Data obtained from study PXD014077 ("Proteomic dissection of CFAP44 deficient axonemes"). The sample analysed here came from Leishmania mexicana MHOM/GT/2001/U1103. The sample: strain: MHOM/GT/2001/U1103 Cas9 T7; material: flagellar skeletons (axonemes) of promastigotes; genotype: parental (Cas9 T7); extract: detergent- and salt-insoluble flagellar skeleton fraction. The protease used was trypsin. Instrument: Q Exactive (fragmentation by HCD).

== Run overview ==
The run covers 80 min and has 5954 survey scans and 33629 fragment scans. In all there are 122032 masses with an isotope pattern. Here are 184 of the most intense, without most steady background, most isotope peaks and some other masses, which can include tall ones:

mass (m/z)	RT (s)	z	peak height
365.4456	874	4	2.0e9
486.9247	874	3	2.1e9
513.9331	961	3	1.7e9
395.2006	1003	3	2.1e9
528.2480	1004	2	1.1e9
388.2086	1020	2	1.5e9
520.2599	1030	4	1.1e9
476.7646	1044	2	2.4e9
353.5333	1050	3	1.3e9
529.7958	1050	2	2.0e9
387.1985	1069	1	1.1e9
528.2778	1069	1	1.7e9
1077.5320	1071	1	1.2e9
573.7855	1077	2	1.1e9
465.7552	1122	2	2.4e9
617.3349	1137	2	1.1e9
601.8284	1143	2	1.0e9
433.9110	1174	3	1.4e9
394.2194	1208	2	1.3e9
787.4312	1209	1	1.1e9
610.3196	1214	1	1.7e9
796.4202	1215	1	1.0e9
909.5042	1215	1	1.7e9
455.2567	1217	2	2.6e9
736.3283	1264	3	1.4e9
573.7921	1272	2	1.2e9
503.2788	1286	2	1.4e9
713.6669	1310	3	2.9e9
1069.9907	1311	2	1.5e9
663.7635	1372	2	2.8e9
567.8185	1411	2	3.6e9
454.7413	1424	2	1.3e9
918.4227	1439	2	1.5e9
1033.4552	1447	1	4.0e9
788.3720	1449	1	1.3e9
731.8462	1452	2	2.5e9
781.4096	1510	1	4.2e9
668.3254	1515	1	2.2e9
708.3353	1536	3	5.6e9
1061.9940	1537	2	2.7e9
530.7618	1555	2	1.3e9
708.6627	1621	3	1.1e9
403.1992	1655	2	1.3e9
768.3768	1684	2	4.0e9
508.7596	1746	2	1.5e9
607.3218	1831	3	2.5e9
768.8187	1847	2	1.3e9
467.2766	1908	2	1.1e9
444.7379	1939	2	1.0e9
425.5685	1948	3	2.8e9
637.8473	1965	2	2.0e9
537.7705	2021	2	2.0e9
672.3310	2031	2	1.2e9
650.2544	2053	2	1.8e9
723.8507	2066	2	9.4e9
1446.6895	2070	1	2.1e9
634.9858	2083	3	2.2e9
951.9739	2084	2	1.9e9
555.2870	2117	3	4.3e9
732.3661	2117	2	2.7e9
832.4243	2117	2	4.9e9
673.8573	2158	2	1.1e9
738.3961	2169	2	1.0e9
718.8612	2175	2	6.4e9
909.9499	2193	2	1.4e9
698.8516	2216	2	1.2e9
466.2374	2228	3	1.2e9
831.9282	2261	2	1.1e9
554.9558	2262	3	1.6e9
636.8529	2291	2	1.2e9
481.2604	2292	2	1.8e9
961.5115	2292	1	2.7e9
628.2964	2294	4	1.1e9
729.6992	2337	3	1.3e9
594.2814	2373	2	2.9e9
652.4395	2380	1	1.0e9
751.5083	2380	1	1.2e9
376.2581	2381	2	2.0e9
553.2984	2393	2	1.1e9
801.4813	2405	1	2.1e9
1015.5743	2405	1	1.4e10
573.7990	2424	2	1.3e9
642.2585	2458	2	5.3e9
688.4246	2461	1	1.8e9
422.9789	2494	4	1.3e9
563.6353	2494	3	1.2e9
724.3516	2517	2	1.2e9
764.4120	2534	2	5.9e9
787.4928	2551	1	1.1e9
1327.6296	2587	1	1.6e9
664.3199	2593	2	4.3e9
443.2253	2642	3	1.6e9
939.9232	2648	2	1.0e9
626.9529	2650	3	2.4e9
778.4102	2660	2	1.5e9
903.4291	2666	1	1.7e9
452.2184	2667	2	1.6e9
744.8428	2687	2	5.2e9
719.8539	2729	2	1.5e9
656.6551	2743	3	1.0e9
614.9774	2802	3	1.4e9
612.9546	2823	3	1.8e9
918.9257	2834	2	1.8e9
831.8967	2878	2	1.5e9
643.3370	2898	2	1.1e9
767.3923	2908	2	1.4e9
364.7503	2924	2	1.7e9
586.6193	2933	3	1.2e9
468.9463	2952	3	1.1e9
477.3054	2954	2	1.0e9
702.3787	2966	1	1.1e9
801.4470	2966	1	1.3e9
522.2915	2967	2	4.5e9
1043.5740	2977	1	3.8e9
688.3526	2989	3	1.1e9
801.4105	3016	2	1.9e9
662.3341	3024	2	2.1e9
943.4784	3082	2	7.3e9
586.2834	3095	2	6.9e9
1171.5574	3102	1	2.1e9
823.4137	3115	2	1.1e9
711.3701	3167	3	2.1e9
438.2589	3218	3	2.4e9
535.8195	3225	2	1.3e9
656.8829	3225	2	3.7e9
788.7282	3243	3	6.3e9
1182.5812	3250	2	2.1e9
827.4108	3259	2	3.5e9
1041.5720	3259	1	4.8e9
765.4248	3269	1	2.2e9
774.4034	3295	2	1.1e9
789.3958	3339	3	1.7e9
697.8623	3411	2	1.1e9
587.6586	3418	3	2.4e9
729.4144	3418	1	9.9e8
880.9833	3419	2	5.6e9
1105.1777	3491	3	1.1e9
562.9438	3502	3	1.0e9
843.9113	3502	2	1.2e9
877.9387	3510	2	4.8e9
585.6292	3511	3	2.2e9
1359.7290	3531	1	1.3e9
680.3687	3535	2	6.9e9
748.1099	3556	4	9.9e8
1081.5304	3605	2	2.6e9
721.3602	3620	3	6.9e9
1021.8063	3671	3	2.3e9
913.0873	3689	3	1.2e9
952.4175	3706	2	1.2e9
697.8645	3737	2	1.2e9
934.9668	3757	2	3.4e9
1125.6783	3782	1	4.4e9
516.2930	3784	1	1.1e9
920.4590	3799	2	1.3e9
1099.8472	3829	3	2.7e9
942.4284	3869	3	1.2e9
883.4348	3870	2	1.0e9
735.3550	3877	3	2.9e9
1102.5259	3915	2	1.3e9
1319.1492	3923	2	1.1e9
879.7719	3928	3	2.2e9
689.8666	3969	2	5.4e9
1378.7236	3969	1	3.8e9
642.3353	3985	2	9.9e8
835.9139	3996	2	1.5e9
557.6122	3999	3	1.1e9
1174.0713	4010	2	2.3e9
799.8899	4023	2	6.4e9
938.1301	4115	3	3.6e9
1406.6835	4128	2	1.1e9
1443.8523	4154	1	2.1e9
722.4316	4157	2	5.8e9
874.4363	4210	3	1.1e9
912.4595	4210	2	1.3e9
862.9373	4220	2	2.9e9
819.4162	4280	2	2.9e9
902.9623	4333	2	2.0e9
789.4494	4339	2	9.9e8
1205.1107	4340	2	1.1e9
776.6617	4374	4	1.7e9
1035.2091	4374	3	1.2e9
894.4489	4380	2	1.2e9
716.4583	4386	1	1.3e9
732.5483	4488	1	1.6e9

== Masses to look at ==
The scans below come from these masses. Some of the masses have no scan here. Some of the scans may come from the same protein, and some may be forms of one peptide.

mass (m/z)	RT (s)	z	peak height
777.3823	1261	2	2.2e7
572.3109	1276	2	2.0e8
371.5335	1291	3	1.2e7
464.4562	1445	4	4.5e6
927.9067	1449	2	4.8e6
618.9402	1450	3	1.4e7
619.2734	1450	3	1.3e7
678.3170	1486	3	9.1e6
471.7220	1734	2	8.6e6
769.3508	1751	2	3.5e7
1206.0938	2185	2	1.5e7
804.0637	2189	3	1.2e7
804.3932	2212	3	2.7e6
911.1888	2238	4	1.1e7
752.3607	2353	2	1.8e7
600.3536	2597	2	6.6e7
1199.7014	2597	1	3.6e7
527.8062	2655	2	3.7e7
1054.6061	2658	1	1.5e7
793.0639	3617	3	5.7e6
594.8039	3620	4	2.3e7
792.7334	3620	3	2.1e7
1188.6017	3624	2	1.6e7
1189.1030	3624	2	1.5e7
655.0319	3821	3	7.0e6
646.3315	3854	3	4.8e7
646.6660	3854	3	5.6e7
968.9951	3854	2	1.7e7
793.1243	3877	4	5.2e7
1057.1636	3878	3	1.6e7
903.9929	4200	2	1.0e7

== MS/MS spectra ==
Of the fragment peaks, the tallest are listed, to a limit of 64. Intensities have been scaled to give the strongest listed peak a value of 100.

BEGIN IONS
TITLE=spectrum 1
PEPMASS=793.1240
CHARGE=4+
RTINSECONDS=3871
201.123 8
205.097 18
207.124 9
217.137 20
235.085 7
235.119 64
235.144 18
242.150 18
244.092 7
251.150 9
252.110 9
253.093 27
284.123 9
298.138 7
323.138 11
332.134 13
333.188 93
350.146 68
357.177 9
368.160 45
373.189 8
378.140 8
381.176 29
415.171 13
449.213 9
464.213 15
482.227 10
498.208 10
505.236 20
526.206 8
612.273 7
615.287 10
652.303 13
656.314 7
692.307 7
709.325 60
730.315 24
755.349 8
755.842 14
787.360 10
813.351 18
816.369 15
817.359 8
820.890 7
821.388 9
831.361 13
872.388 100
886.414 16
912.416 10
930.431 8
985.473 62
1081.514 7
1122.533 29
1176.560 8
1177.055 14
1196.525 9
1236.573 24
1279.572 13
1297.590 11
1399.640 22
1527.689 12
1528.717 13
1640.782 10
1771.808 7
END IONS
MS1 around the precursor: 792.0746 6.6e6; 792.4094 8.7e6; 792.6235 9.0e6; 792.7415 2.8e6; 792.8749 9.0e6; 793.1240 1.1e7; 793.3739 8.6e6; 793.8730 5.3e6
Possible peptides:
#1 GFYVPHDPPADTVMLQYNHLYGFGDGTR with an M+2 precursor	99%
Source protein: Uncharacterized protein (LMXM_13_0850, E9APA9)
Marked peaks: internal TV = 201.12, b2 = 205.10, internal PH-CO = 207.12, internal PH = 235.12, internal LQ = 242.15, internal HL = 251.15, internal NH = 252.11, internal HD = 253.09, internal PAD = 284.12, y3 = 333.19, b3-H2O = 350.15, b3 = 368.16, internal MLQ = 373.19, internal DPPA = 381.18, internal YNH = 415.17, b4-H2O = 449.21, internal PPADT = 482.23, y5 = 505.24, internal PHDPPA = 615.29, y6 = 652.30, y7-NH3 = 692.31, y7 = 709.33, b14-H2O^2 = 755.35, y13-NH3^2 = 755.84, b7 = 816.37, b15^2 = 820.89, b15^2 13C = 821.39, y8 = 872.39, y15^2 = 886.41, y9 = 985.47, b10 = 1081.51, y10 = 1122.53, y21^2 = 1176.56, y21^2 13C = 1177.06, b11 = 1196.53, y11 = 1236.57, b12-H2O = 1279.57, b12 = 1297.59, y12 = 1399.64, b14 = 1527.69, b15 = 1640.78, y15 = 1771.81

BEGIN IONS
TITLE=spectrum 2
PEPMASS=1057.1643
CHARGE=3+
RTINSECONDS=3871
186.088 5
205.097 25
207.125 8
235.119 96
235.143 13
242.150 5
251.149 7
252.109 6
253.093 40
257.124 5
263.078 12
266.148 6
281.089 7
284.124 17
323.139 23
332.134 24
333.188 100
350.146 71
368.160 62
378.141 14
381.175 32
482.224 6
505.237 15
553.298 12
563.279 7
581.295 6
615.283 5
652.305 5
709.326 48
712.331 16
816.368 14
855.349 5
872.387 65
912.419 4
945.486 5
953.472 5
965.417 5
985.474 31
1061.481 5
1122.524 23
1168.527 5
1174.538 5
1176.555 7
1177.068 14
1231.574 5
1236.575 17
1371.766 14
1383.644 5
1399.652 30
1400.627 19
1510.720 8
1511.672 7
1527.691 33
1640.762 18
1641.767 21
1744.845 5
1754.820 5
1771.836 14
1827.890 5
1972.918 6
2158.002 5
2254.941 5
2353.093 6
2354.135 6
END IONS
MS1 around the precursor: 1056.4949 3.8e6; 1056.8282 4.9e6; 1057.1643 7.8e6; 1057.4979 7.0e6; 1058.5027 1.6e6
Possible peptides:
#1 GFYVPHDPPADTVMLQYNHLYGFGDGTR with an M+2 precursor	95%
Source protein: Uncharacterized protein (LMXM_13_0850, E9APA9)
Marked peaks: b2 = 205.10, internal PH-CO = 207.13, internal PH = 235.12, internal LQ = 242.15, internal HL = 251.15, internal NH = 252.11, internal HD = 253.09, internal PPA = 266.15, internal PAD = 284.12, y3 = 333.19, b3-H2O = 350.15, b3 = 368.16, internal DPPA = 381.18, internal PPADT = 482.22, y5 = 505.24, internal PPADTV = 581.30, internal PADTVM = 615.28, y6 = 652.31, y7 = 709.33, b7 = 816.37, y8 = 872.39, y9 = 985.47, y10 = 1122.52, y21^2 = 1176.56, y11 = 1236.58, b14 = 1527.69, y15 = 1771.84, y19 = 2158.00

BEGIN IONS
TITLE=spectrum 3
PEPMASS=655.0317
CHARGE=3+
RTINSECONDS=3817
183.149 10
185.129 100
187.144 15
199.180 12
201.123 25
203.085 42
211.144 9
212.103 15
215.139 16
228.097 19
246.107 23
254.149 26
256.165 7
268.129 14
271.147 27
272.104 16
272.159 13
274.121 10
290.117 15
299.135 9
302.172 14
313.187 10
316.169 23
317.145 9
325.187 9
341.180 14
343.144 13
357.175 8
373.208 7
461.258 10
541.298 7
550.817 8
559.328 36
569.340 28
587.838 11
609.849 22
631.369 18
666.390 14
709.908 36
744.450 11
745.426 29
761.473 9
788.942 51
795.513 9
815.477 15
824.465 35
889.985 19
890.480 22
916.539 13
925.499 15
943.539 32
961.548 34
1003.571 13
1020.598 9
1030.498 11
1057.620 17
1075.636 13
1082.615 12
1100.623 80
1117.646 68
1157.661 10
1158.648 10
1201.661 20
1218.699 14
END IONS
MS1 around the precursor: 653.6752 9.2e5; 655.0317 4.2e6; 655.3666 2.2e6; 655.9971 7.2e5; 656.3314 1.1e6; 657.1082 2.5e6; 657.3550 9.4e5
Possible peptides:
#1 IAMASASLTPSTALAVFRR	99%
Source protein: Uncharacterized protein (LMXM_13_0850, E9APA9)
Marked peaks: b2 = 185.13, internal LT-CO = 187.14, internal SL = 201.12, internal AM = 203.09, internal LT = 215.14, internal SAS-H2O = 228.10, internal SAS = 246.11, internal ASL-H2O = 254.15, internal ALA = 256.17, internal MAS-H2O = 272.10, internal ASL = 272.16, internal AMA = 274.12, internal MAS = 290.12, internal SLT = 302.17, b3 = 316.17, internal ASAS = 317.15, internal PSTA = 357.18, internal ASLT = 373.21, y3-NH3 = 461.26, internal PSTALA = 541.30, y10-NH3^2 = 550.82, y10^2 = 559.33, y11^2 = 609.85, y5-NH3 = 631.37, y12^2 = 666.39, y13^2 = 709.91, y6-NH3 = 744.45, y14^2 = 745.43, y6 = 761.47, y15^2 = 788.94, y16^2 = 824.47, y17^2 = 889.99, y17^2 13C = 890.48, y8-NH3 = 916.54, y18^2 = 925.50, y9-NH3 = 1003.57, y9 = 1020.60, y10-NH3 = 1100.62, y10 = 1117.65, y11-NH3 = 1201.66, y11 = 1218.70

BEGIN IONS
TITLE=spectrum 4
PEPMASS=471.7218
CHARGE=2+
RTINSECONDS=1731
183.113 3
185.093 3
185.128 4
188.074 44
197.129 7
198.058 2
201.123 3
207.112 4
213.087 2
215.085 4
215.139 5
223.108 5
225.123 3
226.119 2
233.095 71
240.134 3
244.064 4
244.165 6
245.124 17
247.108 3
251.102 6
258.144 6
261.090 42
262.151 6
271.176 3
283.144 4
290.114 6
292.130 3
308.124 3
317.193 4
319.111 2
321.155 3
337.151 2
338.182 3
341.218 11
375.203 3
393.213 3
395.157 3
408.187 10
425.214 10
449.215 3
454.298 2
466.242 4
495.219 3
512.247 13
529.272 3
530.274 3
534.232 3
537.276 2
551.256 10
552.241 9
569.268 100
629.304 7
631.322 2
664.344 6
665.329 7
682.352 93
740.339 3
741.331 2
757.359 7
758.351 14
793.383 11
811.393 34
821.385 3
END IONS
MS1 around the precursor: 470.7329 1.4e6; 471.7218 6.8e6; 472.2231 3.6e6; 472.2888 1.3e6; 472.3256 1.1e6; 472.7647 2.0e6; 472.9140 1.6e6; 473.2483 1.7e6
Possible peptides:
#1 MEIGSYSR	99%
Source protein: Uncharacterized protein (LMXM_13_0850, E9APA9)
Marked peaks: internal SY-CO = 223.11, a2 = 233.10, internal IGS-H2O = 240.13, y2-NH3 = 245.12, internal SY = 251.10, internal IGS = 258.14, b2 = 261.09, y2 = 262.15, internal GSY-H2O = 290.11, internal GSY = 308.12, internal GSYS = 395.16, y3-NH3 = 408.19, y3 = 425.21, y4-NH3 = 495.22, y4 = 512.25, y5-H2O = 551.26, y5-NH3 = 552.24, y5 = 569.27, y6-H2O = 664.34, y6-NH3 = 665.33, y6 = 682.35, y7-H2O = 793.38, y7 = 811.39

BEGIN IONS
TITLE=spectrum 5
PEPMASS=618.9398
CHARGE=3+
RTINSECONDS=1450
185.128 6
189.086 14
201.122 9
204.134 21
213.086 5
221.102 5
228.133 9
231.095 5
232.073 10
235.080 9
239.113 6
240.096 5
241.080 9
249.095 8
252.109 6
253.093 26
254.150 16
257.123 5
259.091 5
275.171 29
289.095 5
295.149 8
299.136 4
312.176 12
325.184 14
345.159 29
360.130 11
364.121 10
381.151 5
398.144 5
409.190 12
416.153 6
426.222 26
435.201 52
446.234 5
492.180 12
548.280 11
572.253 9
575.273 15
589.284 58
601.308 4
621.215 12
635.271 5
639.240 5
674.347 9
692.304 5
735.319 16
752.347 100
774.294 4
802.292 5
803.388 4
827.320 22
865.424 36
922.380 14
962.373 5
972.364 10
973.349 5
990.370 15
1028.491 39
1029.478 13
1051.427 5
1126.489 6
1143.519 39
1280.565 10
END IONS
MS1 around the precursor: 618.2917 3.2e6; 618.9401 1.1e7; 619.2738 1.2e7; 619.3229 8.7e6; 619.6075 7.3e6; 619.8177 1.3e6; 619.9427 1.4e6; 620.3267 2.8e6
Possible peptides:
#1 STEEQHDYIYYNHR	99%
Source protein: Uncharacterized protein (LMXM_13_0850, E9APA9)
Marked peaks: b2 = 189.09, internal TE-H2O = 213.09, internal TE = 231.10, internal EE-H2O = 241.08, internal NH = 252.11, internal HD = 253.09, internal EE = 259.09, y4^2 = 295.15, y2 = 312.18, internal QHD = 381.15, y3-NH3 = 409.19, internal HDY = 416.15, y3 = 426.22, y8^2 = 572.25, y4 = 589.28, y5-NH3 = 735.32, y5 = 752.35, b7 = 827.32, y6 = 865.42, b8-H2O = 972.36, b8-NH3 = 973.35, b8 = 990.37, y7 = 1028.49, y8-NH3 = 1126.49, y8 = 1143.52, y9 = 1280.57

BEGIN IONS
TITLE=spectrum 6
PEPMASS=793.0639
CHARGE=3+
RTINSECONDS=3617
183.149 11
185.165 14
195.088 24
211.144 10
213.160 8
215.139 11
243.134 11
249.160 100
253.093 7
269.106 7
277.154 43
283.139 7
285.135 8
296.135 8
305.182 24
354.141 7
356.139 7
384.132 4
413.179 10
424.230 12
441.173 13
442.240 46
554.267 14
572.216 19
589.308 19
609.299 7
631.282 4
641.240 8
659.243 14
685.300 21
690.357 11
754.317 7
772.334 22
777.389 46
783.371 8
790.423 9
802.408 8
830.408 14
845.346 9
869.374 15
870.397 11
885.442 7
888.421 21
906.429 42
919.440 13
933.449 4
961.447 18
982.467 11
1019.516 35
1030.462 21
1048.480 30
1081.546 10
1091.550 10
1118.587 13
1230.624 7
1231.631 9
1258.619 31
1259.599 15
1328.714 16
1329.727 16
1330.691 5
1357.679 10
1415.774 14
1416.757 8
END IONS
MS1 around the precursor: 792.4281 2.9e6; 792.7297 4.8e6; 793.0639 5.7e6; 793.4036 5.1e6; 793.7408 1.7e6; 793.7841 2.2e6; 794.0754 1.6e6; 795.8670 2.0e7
Possible peptides:
#1 YLLSTDHMSPLVLESTFHGTK with an M+1 precursor	90%
Source protein: Uncharacterized protein (LMXM_13_0850, E9APA9)
Marked peaks: internal PL-CO = 183.15, internal LV-CO = 185.17, internal HG = 195.09, internal PL = 211.14, internal LV = 213.16, internal LE-CO = 215.14, internal LE = 243.13, a2 = 249.16, internal DH = 253.09, internal HM = 269.11, b2 = 277.15, internal FH = 285.14, internal HGT = 296.14, y3 = 305.18, internal TDH = 354.14, internal HMS = 356.14, internal DHM = 384.13, y4-H2O = 424.23, internal STDH = 441.17, y4 = 442.24, y5 = 589.31, y6 = 690.36, y7 = 777.39, a7 = 802.41, b7 = 830.41, b16-H2O^2 = 885.44, y8-H2O = 888.42, y8 = 906.43, a8 = 933.45, b8 = 961.45, y9 = 1019.52, b9-H2O = 1030.46, b9 = 1048.48, y10 = 1118.59, a11 = 1230.62, a11 13C = 1231.63, b11 = 1258.62, y12 = 1328.71, y12 13C = 1329.73, b12 = 1357.68, y13 = 1415.77

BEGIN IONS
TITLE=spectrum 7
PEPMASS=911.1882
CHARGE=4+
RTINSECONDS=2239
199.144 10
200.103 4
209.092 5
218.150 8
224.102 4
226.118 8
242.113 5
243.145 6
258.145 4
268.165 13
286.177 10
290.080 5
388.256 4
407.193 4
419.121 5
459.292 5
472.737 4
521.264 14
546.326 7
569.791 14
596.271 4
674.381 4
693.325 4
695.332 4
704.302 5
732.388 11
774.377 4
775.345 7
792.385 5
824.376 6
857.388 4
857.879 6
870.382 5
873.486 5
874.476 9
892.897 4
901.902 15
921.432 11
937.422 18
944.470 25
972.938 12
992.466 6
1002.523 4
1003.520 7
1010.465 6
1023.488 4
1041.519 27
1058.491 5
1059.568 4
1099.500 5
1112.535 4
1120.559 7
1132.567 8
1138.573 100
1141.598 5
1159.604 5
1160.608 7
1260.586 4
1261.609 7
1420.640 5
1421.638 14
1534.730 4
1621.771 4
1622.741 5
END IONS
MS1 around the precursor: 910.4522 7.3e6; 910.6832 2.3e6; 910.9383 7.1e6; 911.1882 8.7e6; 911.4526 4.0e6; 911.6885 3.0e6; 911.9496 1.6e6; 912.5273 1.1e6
Possible peptides:
#1 NKGESGMAPSDRAVEDSAAATSAAGAVPPPDANTVEAK with an M+2 precursor	90%
Source protein: Uncharacterized protein (LMXM_13_0850, E9APA9)
Marked peaks: internal AAG = 200.10, y2 = 218.15, b2-NH3 = 226.12, b2 = 243.15, internal AVP = 268.17, internal PPPD = 407.19, y9^2 = 472.74, y10^2 = 521.26, y11^2 = 569.79, internal PPDANT = 596.27, b7 = 704.30, y7 = 732.39, b8 = 775.35, b18-H2O^2 = 892.90, b18^2 = 901.90, b19^2 = 937.42, y9 = 944.47, b20^2 = 972.94, y10 = 1041.52, y11 = 1138.57

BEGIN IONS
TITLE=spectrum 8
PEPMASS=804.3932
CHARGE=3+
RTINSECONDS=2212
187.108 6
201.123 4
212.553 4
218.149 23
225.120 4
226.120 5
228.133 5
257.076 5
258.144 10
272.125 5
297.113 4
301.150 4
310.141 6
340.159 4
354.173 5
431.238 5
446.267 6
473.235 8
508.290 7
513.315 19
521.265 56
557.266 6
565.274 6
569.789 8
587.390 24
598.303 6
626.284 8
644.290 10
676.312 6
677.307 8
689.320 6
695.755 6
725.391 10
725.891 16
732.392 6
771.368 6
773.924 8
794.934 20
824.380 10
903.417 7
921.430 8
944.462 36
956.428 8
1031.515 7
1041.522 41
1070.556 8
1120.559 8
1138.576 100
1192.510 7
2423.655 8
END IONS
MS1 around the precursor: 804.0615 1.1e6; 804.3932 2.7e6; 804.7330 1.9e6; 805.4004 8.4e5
Possible peptides:
#1 AVEDSAAATSAAGAVPPPDANTVEAK with an M+1 precursor	90%
Source protein: Uncharacterized protein (LMXM_13_0850, E9APA9)
Marked peaks: y2-NH3 = 201.12, y2 = 218.15, internal GAV = 228.13, internal SAAA = 301.15, internal PPD = 310.14, y4 = 446.27, y10^2 = 521.27, y11^2 = 569.79, b7-H2O = 626.28, b7 = 644.29, y7 = 732.39, b10 = 903.42, y9 = 944.46, b11-H2O = 956.43, y10 = 1041.52, y24^2 = 1120.56, y11 = 1138.58

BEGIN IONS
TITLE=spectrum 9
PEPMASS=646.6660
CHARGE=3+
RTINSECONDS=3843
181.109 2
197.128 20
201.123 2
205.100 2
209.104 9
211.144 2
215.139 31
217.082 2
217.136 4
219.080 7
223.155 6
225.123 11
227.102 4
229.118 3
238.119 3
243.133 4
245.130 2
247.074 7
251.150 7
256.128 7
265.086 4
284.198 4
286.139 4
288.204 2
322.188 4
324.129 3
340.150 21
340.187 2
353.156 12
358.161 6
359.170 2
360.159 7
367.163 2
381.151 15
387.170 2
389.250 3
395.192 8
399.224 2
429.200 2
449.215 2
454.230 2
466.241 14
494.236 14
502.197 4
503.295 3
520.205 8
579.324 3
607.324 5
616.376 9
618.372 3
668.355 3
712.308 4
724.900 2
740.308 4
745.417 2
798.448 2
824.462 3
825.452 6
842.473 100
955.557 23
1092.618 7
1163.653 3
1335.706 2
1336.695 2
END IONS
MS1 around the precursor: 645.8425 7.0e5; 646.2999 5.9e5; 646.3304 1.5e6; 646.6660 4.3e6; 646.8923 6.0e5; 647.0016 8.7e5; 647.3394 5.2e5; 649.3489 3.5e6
Possible peptides:
#1 EIDMLGDAHLPELNTLR with an M+1 precursor	99%
Source protein: Uncharacterized protein (LMXM_13_0850, E9APA9)
Marked peaks: internal AH-CO = 181.11, internal ID-CO = 201.12, internal AH = 209.10, internal LP = 211.14, a2 = 215.14, internal ML-CO = 217.14, internal DM-CO = 219.08, internal HL-CO = 223.16, b2-H2O = 225.12, internal PE = 227.10, internal ID = 229.12, b2 = 243.13, internal ML = 245.13, internal DM = 247.07, internal HL = 251.15, internal LGD = 286.14, y2 = 288.20, internal AHL = 322.19, internal DAH = 324.13, b3-H2O = 340.15, internal LPE = 340.19, b3 = 358.16, internal IDM = 360.16, internal GDAH = 381.15, y3 = 389.25, internal PELN = 454.23, y4 = 503.30, y5 = 616.38, y12^2 = 668.36, y13^2 = 724.90, y6 = 745.42, y7-H2O = 824.46, y7-NH3 = 825.45, y7 = 842.47, y8 = 955.56, y9 = 1092.62, y10 = 1163.65, y12 = 1335.71

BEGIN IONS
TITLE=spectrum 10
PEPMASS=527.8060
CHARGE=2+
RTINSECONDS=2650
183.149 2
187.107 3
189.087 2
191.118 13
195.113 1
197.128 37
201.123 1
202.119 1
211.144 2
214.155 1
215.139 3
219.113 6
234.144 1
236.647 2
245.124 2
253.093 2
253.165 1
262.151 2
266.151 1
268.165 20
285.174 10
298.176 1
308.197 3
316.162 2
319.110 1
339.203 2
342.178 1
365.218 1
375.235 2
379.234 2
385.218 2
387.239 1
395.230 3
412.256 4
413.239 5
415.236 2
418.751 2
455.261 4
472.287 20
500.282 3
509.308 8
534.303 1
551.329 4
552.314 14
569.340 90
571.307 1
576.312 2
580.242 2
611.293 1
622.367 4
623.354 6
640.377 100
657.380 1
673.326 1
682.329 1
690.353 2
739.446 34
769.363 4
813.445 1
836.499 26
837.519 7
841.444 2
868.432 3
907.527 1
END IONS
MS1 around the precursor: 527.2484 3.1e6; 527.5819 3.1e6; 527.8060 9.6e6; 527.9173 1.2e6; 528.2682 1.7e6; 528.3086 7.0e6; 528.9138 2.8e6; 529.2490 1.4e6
Possible peptides:
#1 FAPVAPPLSR	99%
Source protein: Uncharacterized protein (LMXM_13_0850, E9APA9)
Marked peaks: internal PL-CO = 183.15, a2 = 191.12, internal PP = 195.11, internal PV = 197.13, internal LS = 201.12, internal PL = 211.14, b2 = 219.11, y2-NH3 = 245.12, y2 = 262.15, internal APP = 266.15, internal APV = 268.17, y5^2 = 285.17, internal PLS = 298.18, internal PPL = 308.20, b3 = 316.16, internal APVA = 339.20, internal PVAP = 365.22, y3 = 375.24, internal APPL = 379.23, a4 = 387.24, internal PPLS = 395.23, b4 = 415.24, y8^2 = 418.75, y4-NH3 = 455.26, y4 = 472.29, y5-H2O = 551.33, y5-NH3 = 552.31, y5 = 569.34, y6-H2O = 622.37, y6-NH3 = 623.35, y6 = 640.38, y7 = 739.45, y8 = 836.50

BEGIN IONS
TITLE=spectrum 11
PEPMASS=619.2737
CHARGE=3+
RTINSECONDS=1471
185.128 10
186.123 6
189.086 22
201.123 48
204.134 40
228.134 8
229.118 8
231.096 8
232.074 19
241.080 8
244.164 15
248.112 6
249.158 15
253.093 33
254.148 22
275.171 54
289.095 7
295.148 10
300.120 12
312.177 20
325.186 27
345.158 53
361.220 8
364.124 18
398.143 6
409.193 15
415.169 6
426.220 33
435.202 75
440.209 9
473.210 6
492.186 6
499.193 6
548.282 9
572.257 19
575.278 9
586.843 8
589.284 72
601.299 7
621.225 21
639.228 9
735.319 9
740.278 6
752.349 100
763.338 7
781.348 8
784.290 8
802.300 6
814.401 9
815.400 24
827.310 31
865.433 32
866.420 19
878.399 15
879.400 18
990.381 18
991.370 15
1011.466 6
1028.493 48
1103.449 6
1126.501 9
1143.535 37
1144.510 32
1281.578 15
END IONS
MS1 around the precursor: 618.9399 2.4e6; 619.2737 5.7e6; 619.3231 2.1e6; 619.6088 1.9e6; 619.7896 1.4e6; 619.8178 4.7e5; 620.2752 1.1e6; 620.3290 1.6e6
Possible peptides:
#1 STEEQHDYIYYNHR with an M+1 precursor	99%
Source protein: Uncharacterized protein (LMXM_13_0850, E9APA9)
Marked peaks: b2 = 189.09, y4^2 = 295.15, b3-H2O = 300.12, y2 = 312.18, y3-NH3 = 409.19, internal YNH = 415.17, y3 = 426.22, y8^2 = 572.26, y4 = 589.28, y5-NH3 = 735.32, y5 = 752.35, b7 = 827.31, y6 = 865.43, b8 = 990.38, y7-NH3 = 1011.47, y7 = 1028.49, b9 = 1103.45, y8-NH3 = 1126.50, y8 = 1143.54

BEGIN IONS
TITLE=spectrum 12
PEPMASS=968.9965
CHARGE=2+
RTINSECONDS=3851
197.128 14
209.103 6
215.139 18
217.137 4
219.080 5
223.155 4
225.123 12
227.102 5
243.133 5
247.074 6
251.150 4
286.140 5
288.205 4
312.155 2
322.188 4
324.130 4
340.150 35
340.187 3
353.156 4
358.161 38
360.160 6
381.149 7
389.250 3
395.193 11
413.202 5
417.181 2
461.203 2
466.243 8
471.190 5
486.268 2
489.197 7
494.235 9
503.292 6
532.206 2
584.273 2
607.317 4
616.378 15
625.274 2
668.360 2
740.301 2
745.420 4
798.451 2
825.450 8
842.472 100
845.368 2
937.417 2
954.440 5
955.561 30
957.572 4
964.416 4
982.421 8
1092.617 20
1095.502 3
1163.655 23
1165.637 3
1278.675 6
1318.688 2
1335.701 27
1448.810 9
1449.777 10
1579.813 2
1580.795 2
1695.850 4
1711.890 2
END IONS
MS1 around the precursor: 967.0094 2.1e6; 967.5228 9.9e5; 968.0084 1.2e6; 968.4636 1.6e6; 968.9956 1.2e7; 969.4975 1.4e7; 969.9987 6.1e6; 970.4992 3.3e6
Possible peptides:
#1 EIDMLGDAHLPELNTLR	99%
Source protein: Uncharacterized protein (LMXM_13_0850, E9APA9)
Marked peaks: internal AH = 209.10, a2 = 215.14, internal DM-CO = 219.08, internal HL-CO = 223.16, b2-H2O = 225.12, internal PE = 227.10, b2 = 243.13, internal DM = 247.07, internal HL = 251.15, internal LGD = 286.14, y2 = 288.21, internal AHL = 322.19, internal DAH = 324.13, b3-H2O = 340.15, internal LPE = 340.19, b3 = 358.16, internal IDM = 360.16, internal GDAH = 381.15, y3 = 389.25, internal DMLG = 417.18, a4 = 461.20, b4-H2O = 471.19, y4-NH3 = 486.27, b4 = 489.20, y4 = 503.29, b5-H2O = 584.27, y5 = 616.38, y12^2 = 668.36, y6 = 745.42, y7-NH3 = 825.45, y7 = 842.47, b8 = 845.37, a9 = 954.44, y8 = 955.56, b9-H2O = 964.42, b9 = 982.42, y9 = 1092.62, b10 = 1095.50, y10 = 1163.66, y11 = 1278.68, y12-NH3 = 1318.69, y12 = 1335.70, y14 = 1579.81

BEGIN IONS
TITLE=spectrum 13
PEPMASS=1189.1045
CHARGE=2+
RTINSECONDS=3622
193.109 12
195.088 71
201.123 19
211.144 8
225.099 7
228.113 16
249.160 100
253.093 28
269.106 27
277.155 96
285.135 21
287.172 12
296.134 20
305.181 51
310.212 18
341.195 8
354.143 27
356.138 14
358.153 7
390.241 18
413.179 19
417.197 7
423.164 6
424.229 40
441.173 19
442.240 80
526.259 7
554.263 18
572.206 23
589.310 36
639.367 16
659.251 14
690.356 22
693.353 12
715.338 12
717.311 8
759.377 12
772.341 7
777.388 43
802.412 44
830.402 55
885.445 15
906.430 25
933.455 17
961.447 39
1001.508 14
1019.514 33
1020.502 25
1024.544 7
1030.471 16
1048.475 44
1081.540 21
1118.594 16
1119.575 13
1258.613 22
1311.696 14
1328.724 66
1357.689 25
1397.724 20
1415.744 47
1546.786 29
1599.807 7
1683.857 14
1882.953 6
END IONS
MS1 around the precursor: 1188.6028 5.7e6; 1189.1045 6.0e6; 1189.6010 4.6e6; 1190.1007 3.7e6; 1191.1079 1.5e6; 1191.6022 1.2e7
Possible peptides:
#1 YLLSTDHMSPLVLESTFHGTK with an M+1 precursor	99%
Source protein: Uncharacterized protein (LMXM_13_0850, E9APA9)
Marked peaks: internal HG = 195.09, internal LS = 201.12, internal PL = 211.14, internal DH-CO = 225.10, a2 = 249.16, internal DH = 253.09, internal HM = 269.11, b2 = 277.16, internal FH = 285.14, y3-H2O = 287.17, internal HGT = 296.13, y3 = 305.18, internal PLV = 310.21, internal TDH = 354.14, internal HMS = 356.14, b3 = 390.24, internal LSTD = 417.20, y4-H2O = 424.23, internal STDH = 441.17, y4 = 442.24, y5 = 589.31, internal PLVLES = 639.37, y6 = 690.36, y7-H2O = 759.38, y7 = 777.39, a7 = 802.41, b7 = 830.40, b16-H2O^2 = 885.45, y8 = 906.43, a8 = 933.46, b8 = 961.45, y9-H2O = 1001.51, y9 = 1019.51, b9-H2O = 1030.47, b9 = 1048.48, y10 = 1118.59, b11 = 1258.61, y12-NH3 = 1311.70, y12 = 1328.72, b12 = 1357.69, y13 = 1415.74, y14 = 1546.79, b14 = 1599.81, y15 = 1683.86

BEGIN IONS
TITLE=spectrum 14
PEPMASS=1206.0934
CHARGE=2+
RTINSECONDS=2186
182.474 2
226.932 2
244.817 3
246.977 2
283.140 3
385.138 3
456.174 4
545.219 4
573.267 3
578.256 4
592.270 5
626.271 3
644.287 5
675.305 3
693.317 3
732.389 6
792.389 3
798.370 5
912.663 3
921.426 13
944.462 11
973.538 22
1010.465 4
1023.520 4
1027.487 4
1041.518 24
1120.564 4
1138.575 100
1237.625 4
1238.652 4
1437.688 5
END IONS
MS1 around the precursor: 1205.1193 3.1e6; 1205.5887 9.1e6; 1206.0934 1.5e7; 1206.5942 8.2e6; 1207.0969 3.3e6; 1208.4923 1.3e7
Possible peptides:
#1 AVEDSAAATSAAGAVPPPDANTVEAK with an M+1 precursor	60%
Source protein: Uncharacterized protein (LMXM_13_0850, E9APA9), if the peptide is right
Marked peaks: internal PPPDAN = 592.27, b7-H2O = 626.27, b7 = 644.29, y7 = 732.39, b9-H2O = 798.37, y9 = 944.46, y10-H2O = 1023.52, y10 = 1041.52, y11-H2O = 1120.56, y11 = 1138.58, y12 = 1237.63

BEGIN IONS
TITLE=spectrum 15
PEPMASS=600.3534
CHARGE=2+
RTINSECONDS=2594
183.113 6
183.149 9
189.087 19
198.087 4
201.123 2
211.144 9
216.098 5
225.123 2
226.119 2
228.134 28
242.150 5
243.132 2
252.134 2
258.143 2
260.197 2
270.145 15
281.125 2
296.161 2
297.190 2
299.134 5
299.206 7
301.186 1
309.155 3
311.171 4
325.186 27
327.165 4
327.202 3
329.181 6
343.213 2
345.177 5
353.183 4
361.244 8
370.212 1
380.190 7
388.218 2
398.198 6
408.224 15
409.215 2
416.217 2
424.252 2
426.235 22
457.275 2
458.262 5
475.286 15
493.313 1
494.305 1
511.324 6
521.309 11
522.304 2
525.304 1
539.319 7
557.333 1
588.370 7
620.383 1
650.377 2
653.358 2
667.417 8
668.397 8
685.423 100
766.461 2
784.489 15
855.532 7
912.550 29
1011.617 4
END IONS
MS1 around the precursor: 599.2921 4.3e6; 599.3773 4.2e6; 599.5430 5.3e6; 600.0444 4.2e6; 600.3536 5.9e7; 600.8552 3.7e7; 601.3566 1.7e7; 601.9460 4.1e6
Possible peptides:
#1 STVGAVPLNTLK	99%
Source protein: Uncharacterized protein (LMXM_13_0850, E9APA9)
Marked peaks: internal TV-H2O = 183.11, internal PL-CO = 183.15, b2 = 189.09, internal NT-H2O = 198.09, internal TV = 201.12, internal PL = 211.14, internal NT = 216.10, internal LN = 228.13, internal TVG = 258.14, y2 = 260.20, b3-H2O = 270.15, internal LNT-H2O = 311.17, internal PLN = 325.19, b4-H2O = 327.17, internal VGAV = 327.20, internal LNT = 329.18, y6^2 = 343.21, b4 = 345.18, y3 = 361.24, a5 = 388.22, b5-H2O = 398.20, b5 = 416.22, internal VPLN = 424.25, internal PLNT = 426.24, y4-H2O = 457.28, y4-NH3 = 458.26, y4 = 475.29, internal PLNTL = 539.32, y5 = 588.37, y6-H2O = 667.42, y6-NH3 = 668.40, y6 = 685.42, y7 = 784.49, y8 = 855.53, y9 = 912.55, y10 = 1011.62

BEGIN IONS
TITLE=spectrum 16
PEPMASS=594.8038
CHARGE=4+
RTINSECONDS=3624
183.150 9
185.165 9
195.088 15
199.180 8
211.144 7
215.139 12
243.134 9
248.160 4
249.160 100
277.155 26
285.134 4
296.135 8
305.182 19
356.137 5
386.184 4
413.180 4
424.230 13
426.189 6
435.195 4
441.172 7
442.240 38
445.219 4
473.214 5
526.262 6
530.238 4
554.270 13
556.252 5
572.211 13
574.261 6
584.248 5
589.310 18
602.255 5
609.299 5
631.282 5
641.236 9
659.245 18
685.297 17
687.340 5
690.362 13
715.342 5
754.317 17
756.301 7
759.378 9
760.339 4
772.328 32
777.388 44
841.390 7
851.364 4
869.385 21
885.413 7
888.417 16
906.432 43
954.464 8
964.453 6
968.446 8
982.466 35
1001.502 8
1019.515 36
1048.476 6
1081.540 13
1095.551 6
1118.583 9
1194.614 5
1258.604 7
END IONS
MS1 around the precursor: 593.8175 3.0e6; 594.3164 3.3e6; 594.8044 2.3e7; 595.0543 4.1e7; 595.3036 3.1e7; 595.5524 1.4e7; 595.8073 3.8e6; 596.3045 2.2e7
Possible peptides:
#1 YLLSTDHMSPLVLESTFHGTK	99%
Source protein: Uncharacterized protein (LMXM_13_0850, E9APA9)
Marked peaks: internal PL-CO = 183.15, internal HG = 195.09, internal PL = 211.14, internal LE-CO = 215.14, internal LE = 243.13, y2 = 248.16, a2 = 249.16, b2 = 277.16, internal FH = 285.13, internal HGT = 296.14, y3 = 305.18, internal HMS = 356.14, internal TFH = 386.18, y4-H2O = 424.23, internal STDH = 441.17, y4 = 442.24, internal STFH = 473.21, y5 = 589.31, y6 = 690.36, y7-H2O = 759.38, y7 = 777.39, y8-H2O = 888.42, y8 = 906.43, y9-H2O = 1001.50, y9 = 1019.52, b9 = 1048.48, y10 = 1118.58, b11 = 1258.60

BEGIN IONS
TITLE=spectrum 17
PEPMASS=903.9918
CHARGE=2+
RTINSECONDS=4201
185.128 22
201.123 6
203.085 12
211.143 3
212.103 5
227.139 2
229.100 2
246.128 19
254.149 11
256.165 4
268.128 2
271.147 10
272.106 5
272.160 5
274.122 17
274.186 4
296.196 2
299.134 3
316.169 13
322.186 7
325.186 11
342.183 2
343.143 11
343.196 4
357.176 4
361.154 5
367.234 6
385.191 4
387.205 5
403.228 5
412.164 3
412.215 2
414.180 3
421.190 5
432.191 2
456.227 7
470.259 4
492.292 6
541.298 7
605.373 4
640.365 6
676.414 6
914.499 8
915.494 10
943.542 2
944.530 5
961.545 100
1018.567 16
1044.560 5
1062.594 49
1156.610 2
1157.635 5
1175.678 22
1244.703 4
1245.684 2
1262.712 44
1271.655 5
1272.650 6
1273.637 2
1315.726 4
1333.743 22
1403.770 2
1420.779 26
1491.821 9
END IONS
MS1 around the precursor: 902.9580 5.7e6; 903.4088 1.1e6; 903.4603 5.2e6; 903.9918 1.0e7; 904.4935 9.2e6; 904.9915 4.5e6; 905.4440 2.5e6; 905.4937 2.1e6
Relative to scan 3, the neutral mass is about 156.10 Da lighter. The peaks in common include scan 3's b2 and b3. Moved by the same mass: scan 3's y6 to 605.37 (y5 here), y10 to 961.55 (y9 here), y11 to 1062.59 (y10 here).
Possible peptides:
#1 IAMASASLTPSTALAVFR	99%
Source protein: Uncharacterized protein (LMXM_13_0850, E9APA9)
Marked peaks: b2 = 185.13, internal SL = 201.12, internal AM = 203.09, internal ASL-H2O = 254.15, internal ALA = 256.17, internal ASL = 272.16, b3 = 316.17, y2 = 322.19, internal PSTA = 357.18, internal AMAS = 361.15, b4 = 387.21, b5-H2O = 456.23, internal PSTAL = 470.26, y4 = 492.29, internal PSTALA = 541.30, y5 = 605.37, y6 = 676.41, y9-H2O = 943.54, y9 = 961.55, y10 = 1062.59, y11 = 1175.68, y12-H2O = 1244.70, y12-NH3 = 1245.68, y12 = 1262.71, y13-H2O = 1315.73, y13 = 1333.74, y14 = 1420.78, y15 = 1491.82
Likely interfering peptide: C(+57.02)IFLDLEPTVVDEVR, charge 2, m/z 902.96; its peaks: b2 = 274.12, y2 = 274.19, y3 = 403.23, b3 = 421.19, y8 = 914.50, y11 = 1271.66

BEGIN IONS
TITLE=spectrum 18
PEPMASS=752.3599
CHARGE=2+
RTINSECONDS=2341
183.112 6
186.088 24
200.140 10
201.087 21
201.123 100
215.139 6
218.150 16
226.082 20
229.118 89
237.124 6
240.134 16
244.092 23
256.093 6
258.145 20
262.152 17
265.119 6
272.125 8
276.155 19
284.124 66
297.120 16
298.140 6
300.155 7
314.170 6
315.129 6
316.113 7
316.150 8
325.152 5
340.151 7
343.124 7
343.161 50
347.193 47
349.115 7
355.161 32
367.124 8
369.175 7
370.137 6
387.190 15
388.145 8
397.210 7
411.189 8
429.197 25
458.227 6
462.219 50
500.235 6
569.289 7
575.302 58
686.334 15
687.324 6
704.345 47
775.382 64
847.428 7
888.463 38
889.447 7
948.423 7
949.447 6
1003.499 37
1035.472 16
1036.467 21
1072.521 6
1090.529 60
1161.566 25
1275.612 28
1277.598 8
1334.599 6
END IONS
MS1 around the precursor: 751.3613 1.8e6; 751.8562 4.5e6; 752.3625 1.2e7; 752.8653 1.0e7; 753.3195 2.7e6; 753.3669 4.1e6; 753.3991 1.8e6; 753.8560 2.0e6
Possible peptides:
#1 VENASDLAELDAEK	99%
Source protein: Uncharacterized protein (LMXM_13_0850, E9APA9)
Marked peaks: internal NA = 186.09, internal AE = 201.09, a2 = 201.12, internal EN-H2O = 226.08, b2 = 229.12, internal EN = 244.09, y2-H2O = 258.15, y2 = 276.16, internal ENA-H2O = 297.12, internal SDL-H2O = 298.14, internal DLA = 300.16, internal LAE = 314.17, internal ENA = 315.13, internal DAE = 316.11, internal SDL = 316.15, b3-H2O = 325.15, b3 = 343.16, y3 = 347.19, internal ASDL = 387.19, internal NASD = 388.15, internal DLAE = 429.20, y4 = 462.22, y5 = 575.30, y6-H2O = 686.33, y6-NH3 = 687.32, y6 = 704.35, y7 = 775.38, y8 = 888.46, y9 = 1003.50, y10-H2O = 1072.52, y10 = 1090.53, y11 = 1161.57, y12 = 1275.61

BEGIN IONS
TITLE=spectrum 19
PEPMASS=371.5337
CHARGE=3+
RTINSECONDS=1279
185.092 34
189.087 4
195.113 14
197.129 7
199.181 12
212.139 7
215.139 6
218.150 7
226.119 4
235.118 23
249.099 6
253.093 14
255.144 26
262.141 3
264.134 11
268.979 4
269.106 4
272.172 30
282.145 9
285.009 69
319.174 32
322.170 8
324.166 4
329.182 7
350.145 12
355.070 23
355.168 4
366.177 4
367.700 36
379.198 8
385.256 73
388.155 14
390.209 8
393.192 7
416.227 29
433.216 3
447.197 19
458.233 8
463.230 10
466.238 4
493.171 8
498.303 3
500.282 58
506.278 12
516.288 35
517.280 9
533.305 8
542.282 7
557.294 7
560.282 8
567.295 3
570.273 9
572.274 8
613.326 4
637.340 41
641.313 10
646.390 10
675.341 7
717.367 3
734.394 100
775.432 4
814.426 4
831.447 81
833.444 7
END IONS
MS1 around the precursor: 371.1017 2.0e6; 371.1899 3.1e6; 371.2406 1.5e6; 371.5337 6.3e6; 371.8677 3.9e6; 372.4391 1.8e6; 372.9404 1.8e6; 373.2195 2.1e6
Possible peptides:
#1 PSPPPHDLPR	99%
Source protein: Uncharacterized protein (LMXM_13_0850, E9APA9)
Marked peaks: b2 = 185.09, internal PP = 195.11, internal PH = 235.12, internal HD = 253.09, y2-NH3 = 255.14, b3-H2O = 264.13, y2 = 272.17, b3 = 282.15, y5^2 = 319.17, internal PHD = 350.15, internal HDL = 366.18, y6^2 = 367.70, b4 = 379.20, y3 = 385.26, y7^2 = 416.23, internal PPHD = 447.20, internal PHDL = 463.23, y4 = 500.28, internal PPHDL = 560.28, y5 = 637.34, y6-NH3 = 717.37, y6 = 734.39, y7-NH3 = 814.43, y7 = 831.45

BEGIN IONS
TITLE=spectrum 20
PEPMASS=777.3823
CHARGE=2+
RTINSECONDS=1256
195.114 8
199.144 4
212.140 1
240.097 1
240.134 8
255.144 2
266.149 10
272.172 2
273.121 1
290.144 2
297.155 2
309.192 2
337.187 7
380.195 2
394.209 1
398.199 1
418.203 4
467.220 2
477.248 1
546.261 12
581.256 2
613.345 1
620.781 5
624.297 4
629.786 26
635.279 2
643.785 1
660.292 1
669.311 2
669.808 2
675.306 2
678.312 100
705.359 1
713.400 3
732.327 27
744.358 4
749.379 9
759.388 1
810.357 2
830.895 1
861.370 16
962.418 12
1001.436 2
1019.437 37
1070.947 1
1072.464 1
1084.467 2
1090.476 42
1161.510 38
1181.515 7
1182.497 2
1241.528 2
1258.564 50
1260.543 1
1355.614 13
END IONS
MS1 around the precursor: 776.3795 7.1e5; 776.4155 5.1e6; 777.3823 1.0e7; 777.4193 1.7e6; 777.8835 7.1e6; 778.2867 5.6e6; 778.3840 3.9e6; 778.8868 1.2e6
Possible peptides:
#1 VVPPAAGTEGEQQDR	99%
Source protein: Uncharacterized protein (LMXM_13_0850, E9APA9)
Marked peaks: internal PP = 195.11, b2 = 199.14, internal PAA = 240.13, internal PPA = 266.15, y2-NH3 = 273.12, y2 = 290.14, internal PAAG = 297.16, internal PPAA = 337.19, internal PPAAG = 394.21, y3 = 418.20, y4 = 546.26, y11^2 = 581.26, y12-H2O^2 = 620.78, y12^2 = 629.79, y13-H2O^2 = 669.31, y13-H2O^2 13C = 669.81, y5 = 675.31, y13^2 = 678.31, y6 = 732.33, y7 = 861.37, y8 = 962.42, y9-H2O = 1001.44, y9 = 1019.44, y10-H2O = 1072.46, y10 = 1090.48, y11 = 1161.51, y12-NH3 = 1241.53, y12 = 1258.56, y13 = 1355.61

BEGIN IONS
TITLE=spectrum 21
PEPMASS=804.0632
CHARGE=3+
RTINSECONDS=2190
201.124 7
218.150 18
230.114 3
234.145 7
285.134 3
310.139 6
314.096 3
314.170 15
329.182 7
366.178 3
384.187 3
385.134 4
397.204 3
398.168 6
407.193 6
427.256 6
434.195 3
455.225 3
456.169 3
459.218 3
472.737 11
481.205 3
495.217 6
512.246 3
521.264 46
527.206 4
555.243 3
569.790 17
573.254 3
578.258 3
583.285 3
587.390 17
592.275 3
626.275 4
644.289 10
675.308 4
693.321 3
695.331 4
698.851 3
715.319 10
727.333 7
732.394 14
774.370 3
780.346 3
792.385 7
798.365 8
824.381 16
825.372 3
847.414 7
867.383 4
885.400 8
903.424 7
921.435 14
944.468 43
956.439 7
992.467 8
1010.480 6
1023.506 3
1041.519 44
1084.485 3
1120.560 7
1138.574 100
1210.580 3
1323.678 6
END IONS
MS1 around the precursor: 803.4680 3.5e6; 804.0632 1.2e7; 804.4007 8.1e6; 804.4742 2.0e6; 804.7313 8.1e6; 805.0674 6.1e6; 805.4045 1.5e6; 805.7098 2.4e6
Possible peptides:
#1 AVEDSAAATSAAGAVPPPDANTVEAK	90%
Source protein: Uncharacterized protein (LMXM_13_0850, E9APA9)
Marked peaks: y2-NH3 = 201.12, y2 = 218.15, internal SAA = 230.11, internal PPD = 310.14, y3-H2O = 329.18, internal PDAN = 398.17, internal PPPD = 407.19, y9^2 = 472.74, internal PPDAN = 495.22, y10^2 = 521.26, b6-H2O = 555.24, y11^2 = 569.79, b6 = 573.25, internal PPPDAN = 592.28, b7-H2O = 626.28, b7 = 644.29, b8 = 715.32, y7 = 732.39, b9-H2O = 798.37, y8 = 847.41, b10-H2O = 885.40, y9 = 944.47, b11-H2O = 956.44, y10-H2O = 1023.51, y10 = 1041.52, b13-H2O = 1084.49, y11-H2O = 1120.56, y11 = 1138.57

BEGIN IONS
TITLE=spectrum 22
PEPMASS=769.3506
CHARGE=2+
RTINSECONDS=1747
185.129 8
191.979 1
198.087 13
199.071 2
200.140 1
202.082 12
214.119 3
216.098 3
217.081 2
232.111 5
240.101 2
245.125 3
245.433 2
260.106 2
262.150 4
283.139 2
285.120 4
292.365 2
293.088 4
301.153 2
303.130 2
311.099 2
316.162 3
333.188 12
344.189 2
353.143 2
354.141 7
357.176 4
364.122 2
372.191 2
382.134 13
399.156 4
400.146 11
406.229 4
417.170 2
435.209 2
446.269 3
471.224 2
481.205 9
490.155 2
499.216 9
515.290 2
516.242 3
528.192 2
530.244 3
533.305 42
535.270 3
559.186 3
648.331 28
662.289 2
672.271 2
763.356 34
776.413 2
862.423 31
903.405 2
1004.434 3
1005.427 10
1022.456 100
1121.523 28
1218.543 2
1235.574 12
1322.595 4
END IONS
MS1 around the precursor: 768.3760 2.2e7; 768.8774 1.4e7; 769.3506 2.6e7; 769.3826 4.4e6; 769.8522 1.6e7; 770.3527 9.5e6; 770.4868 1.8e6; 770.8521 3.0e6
Possible peptides:
#1 GSASNVC(+57.02)VDDSIASR	99%
Source protein: Uncharacterized protein (LMXM_13_0850, E9APA9)
Marked peaks: b3-H2O = 198.09, internal SN = 202.08, internal NV = 214.12, b3 = 216.10, internal VC(+57.02)-CO = 232.11, y2-NH3 = 245.13, internal VC(+57.02) = 260.11, y2 = 262.15, b4-H2O = 285.12, b4 = 303.13, y3-NH3 = 316.16, y3 = 333.19, b5-H2O = 399.16, b5-NH3 = 400.15, b5 = 417.17, y4 = 446.27, b6-NH3 = 499.22, y5-H2O = 515.29, b6 = 516.24, y5 = 533.31, y6 = 648.33, y7 = 763.36, y8 = 862.42, y9-H2O = 1004.43, y9-NH3 = 1005.43, y9 = 1022.46, y10 = 1121.52, y11-NH3 = 1218.54, y11 = 1235.57, y12 = 1322.60
Likely interfering peptide: LADTEETLQETSAK, charge 2, m/z 768.38; its peaks: b2 = 185.13, y4 = 406.23, b5 = 530.24, y5 = 535.27, y7 = 776.41

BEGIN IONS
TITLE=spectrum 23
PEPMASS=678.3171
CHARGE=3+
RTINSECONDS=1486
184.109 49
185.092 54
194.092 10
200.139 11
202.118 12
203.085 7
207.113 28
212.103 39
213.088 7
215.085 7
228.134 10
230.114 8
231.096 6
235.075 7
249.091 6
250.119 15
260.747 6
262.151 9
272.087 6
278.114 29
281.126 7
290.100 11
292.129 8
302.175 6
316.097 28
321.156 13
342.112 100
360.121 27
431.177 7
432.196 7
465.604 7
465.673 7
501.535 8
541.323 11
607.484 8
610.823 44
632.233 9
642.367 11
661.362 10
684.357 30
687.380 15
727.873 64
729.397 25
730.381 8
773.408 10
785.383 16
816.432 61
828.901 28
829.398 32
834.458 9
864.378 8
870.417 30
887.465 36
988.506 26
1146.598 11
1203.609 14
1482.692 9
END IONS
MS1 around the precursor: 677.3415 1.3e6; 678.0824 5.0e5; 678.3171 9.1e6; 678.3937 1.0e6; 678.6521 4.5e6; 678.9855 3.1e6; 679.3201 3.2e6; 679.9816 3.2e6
Possible peptides:
#1 QTM(+15.99)SDSFGGTTASSTNLRR	90%
Source protein: Uncharacterized protein (LMXM_13_0850, E9APA9)
Marked peaks: internal NL-CO = 200.14, a2 = 202.12, b2-H2O = 212.10, b2-NH3 = 213.09, internal NL = 228.13, b2 = 230.11, internal M(+15.99)S = 235.08, internal TM(+15.99) = 249.09, internal SDS-H2O = 272.09, internal SDS = 290.10, internal SFG = 292.13, b3-NH3 = 360.12, y4-NH3 = 541.32, y12^2 = 610.82, y5-NH3 = 642.37, y13^2 = 684.36, y14^2 = 727.87, y6-NH3 = 729.40, y15^2 = 785.38, y7-NH3 = 816.43, y16^2 = 828.90, y16^2 13C = 829.40, y8-NH3 = 887.47, y11-NH3 = 1146.60, y12-NH3 = 1203.61

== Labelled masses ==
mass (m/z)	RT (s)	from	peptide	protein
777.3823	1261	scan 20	VVPPAAGTEGEQQDR	Uncharacterized protein (E9APA9)
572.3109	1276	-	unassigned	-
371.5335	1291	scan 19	PSPPPHDLPR	Uncharacterized protein (E9APA9)
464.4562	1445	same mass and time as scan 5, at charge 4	STEEQHDYIYYNHR	Uncharacterized protein (E9APA9)
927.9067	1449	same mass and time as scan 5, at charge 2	STEEQHDYIYYNHR	Uncharacterized protein (E9APA9)
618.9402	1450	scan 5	STEEQHDYIYYNHR	Uncharacterized protein (E9APA9)
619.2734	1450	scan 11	STEEQHDYIYYNHR with an M+1 precursor	Uncharacterized protein (E9APA9)
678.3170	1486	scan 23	QTM(+15.99)SDSFGGTTASSTNLRR	Uncharacterized protein (E9APA9)
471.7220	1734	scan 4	MEIGSYSR	Uncharacterized protein (E9APA9)
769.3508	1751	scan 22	GSASNVC(+57.02)VDDSIASR	Uncharacterized protein (E9APA9)
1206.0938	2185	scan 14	AVEDSAAATSAAGAVPPPDANTVEAK with an M+1 precursor (uncertain)	Uncharacterized protein (E9APA9), if the peptide is right
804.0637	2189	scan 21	AVEDSAAATSAAGAVPPPDANTVEAK	Uncharacterized protein (E9APA9)
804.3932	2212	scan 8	AVEDSAAATSAAGAVPPPDANTVEAK with an M+1 precursor	Uncharacterized protein (E9APA9)
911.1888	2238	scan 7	NKGESGMAPSDRAVEDSAAATSAAGAVPPPDANTVEAK with an M+2 precursor	Uncharacterized protein (E9APA9)
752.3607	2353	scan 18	VENASDLAELDAEK	Uncharacterized protein (E9APA9)
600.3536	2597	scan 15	STVGAVPLNTLK	Uncharacterized protein (E9APA9)
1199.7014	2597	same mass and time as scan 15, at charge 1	STVGAVPLNTLK	Uncharacterized protein (E9APA9)
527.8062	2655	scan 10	FAPVAPPLSR	Uncharacterized protein (E9APA9)
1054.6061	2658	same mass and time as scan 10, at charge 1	FAPVAPPLSR	Uncharacterized protein (E9APA9)
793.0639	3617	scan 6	YLLSTDHMSPLVLESTFHGTK with an M+1 precursor	Uncharacterized protein (E9APA9)
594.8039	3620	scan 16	YLLSTDHMSPLVLESTFHGTK	Uncharacterized protein (E9APA9)
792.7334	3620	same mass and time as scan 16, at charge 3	YLLSTDHMSPLVLESTFHGTK	Uncharacterized protein (E9APA9)
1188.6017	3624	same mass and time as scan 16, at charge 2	YLLSTDHMSPLVLESTFHGTK	Uncharacterized protein (E9APA9)
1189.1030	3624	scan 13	YLLSTDHMSPLVLESTFHGTK with an M+1 precursor	Uncharacterized protein (E9APA9)
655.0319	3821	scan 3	IAMASASLTPSTALAVFRR	Uncharacterized protein (E9APA9)
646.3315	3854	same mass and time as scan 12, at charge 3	EIDMLGDAHLPELNTLR	Uncharacterized protein (E9APA9)
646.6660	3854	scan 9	EIDMLGDAHLPELNTLR with an M+1 precursor	Uncharacterized protein (E9APA9)
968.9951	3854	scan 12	EIDMLGDAHLPELNTLR	Uncharacterized protein (E9APA9)
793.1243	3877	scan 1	GFYVPHDPPADTVMLQYNHLYGFGDGTR with an M+2 precursor	Uncharacterized protein (E9APA9)
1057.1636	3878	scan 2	GFYVPHDPPADTVMLQYNHLYGFGDGTR with an M+2 precursor	Uncharacterized protein (E9APA9)
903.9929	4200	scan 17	IAMASASLTPSTALAVFR	Uncharacterized protein (E9APA9)

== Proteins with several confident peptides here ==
- Scans 1, 2, 3, 4, 5, 6, 7, 8, 9, 10, 11, 12, 13, 15, 16, 17, 18, 19, 20, 21, 22 and 23: 16 peptides of Uncharacterized protein (LMXM_13_0850, E9APA9). These scans cover residues 207-273, 286-295, 349-367, 377-417, 422-436, 471-506, 518-531 and 534-571 of its 869 residues. Scan 14 may belong here too.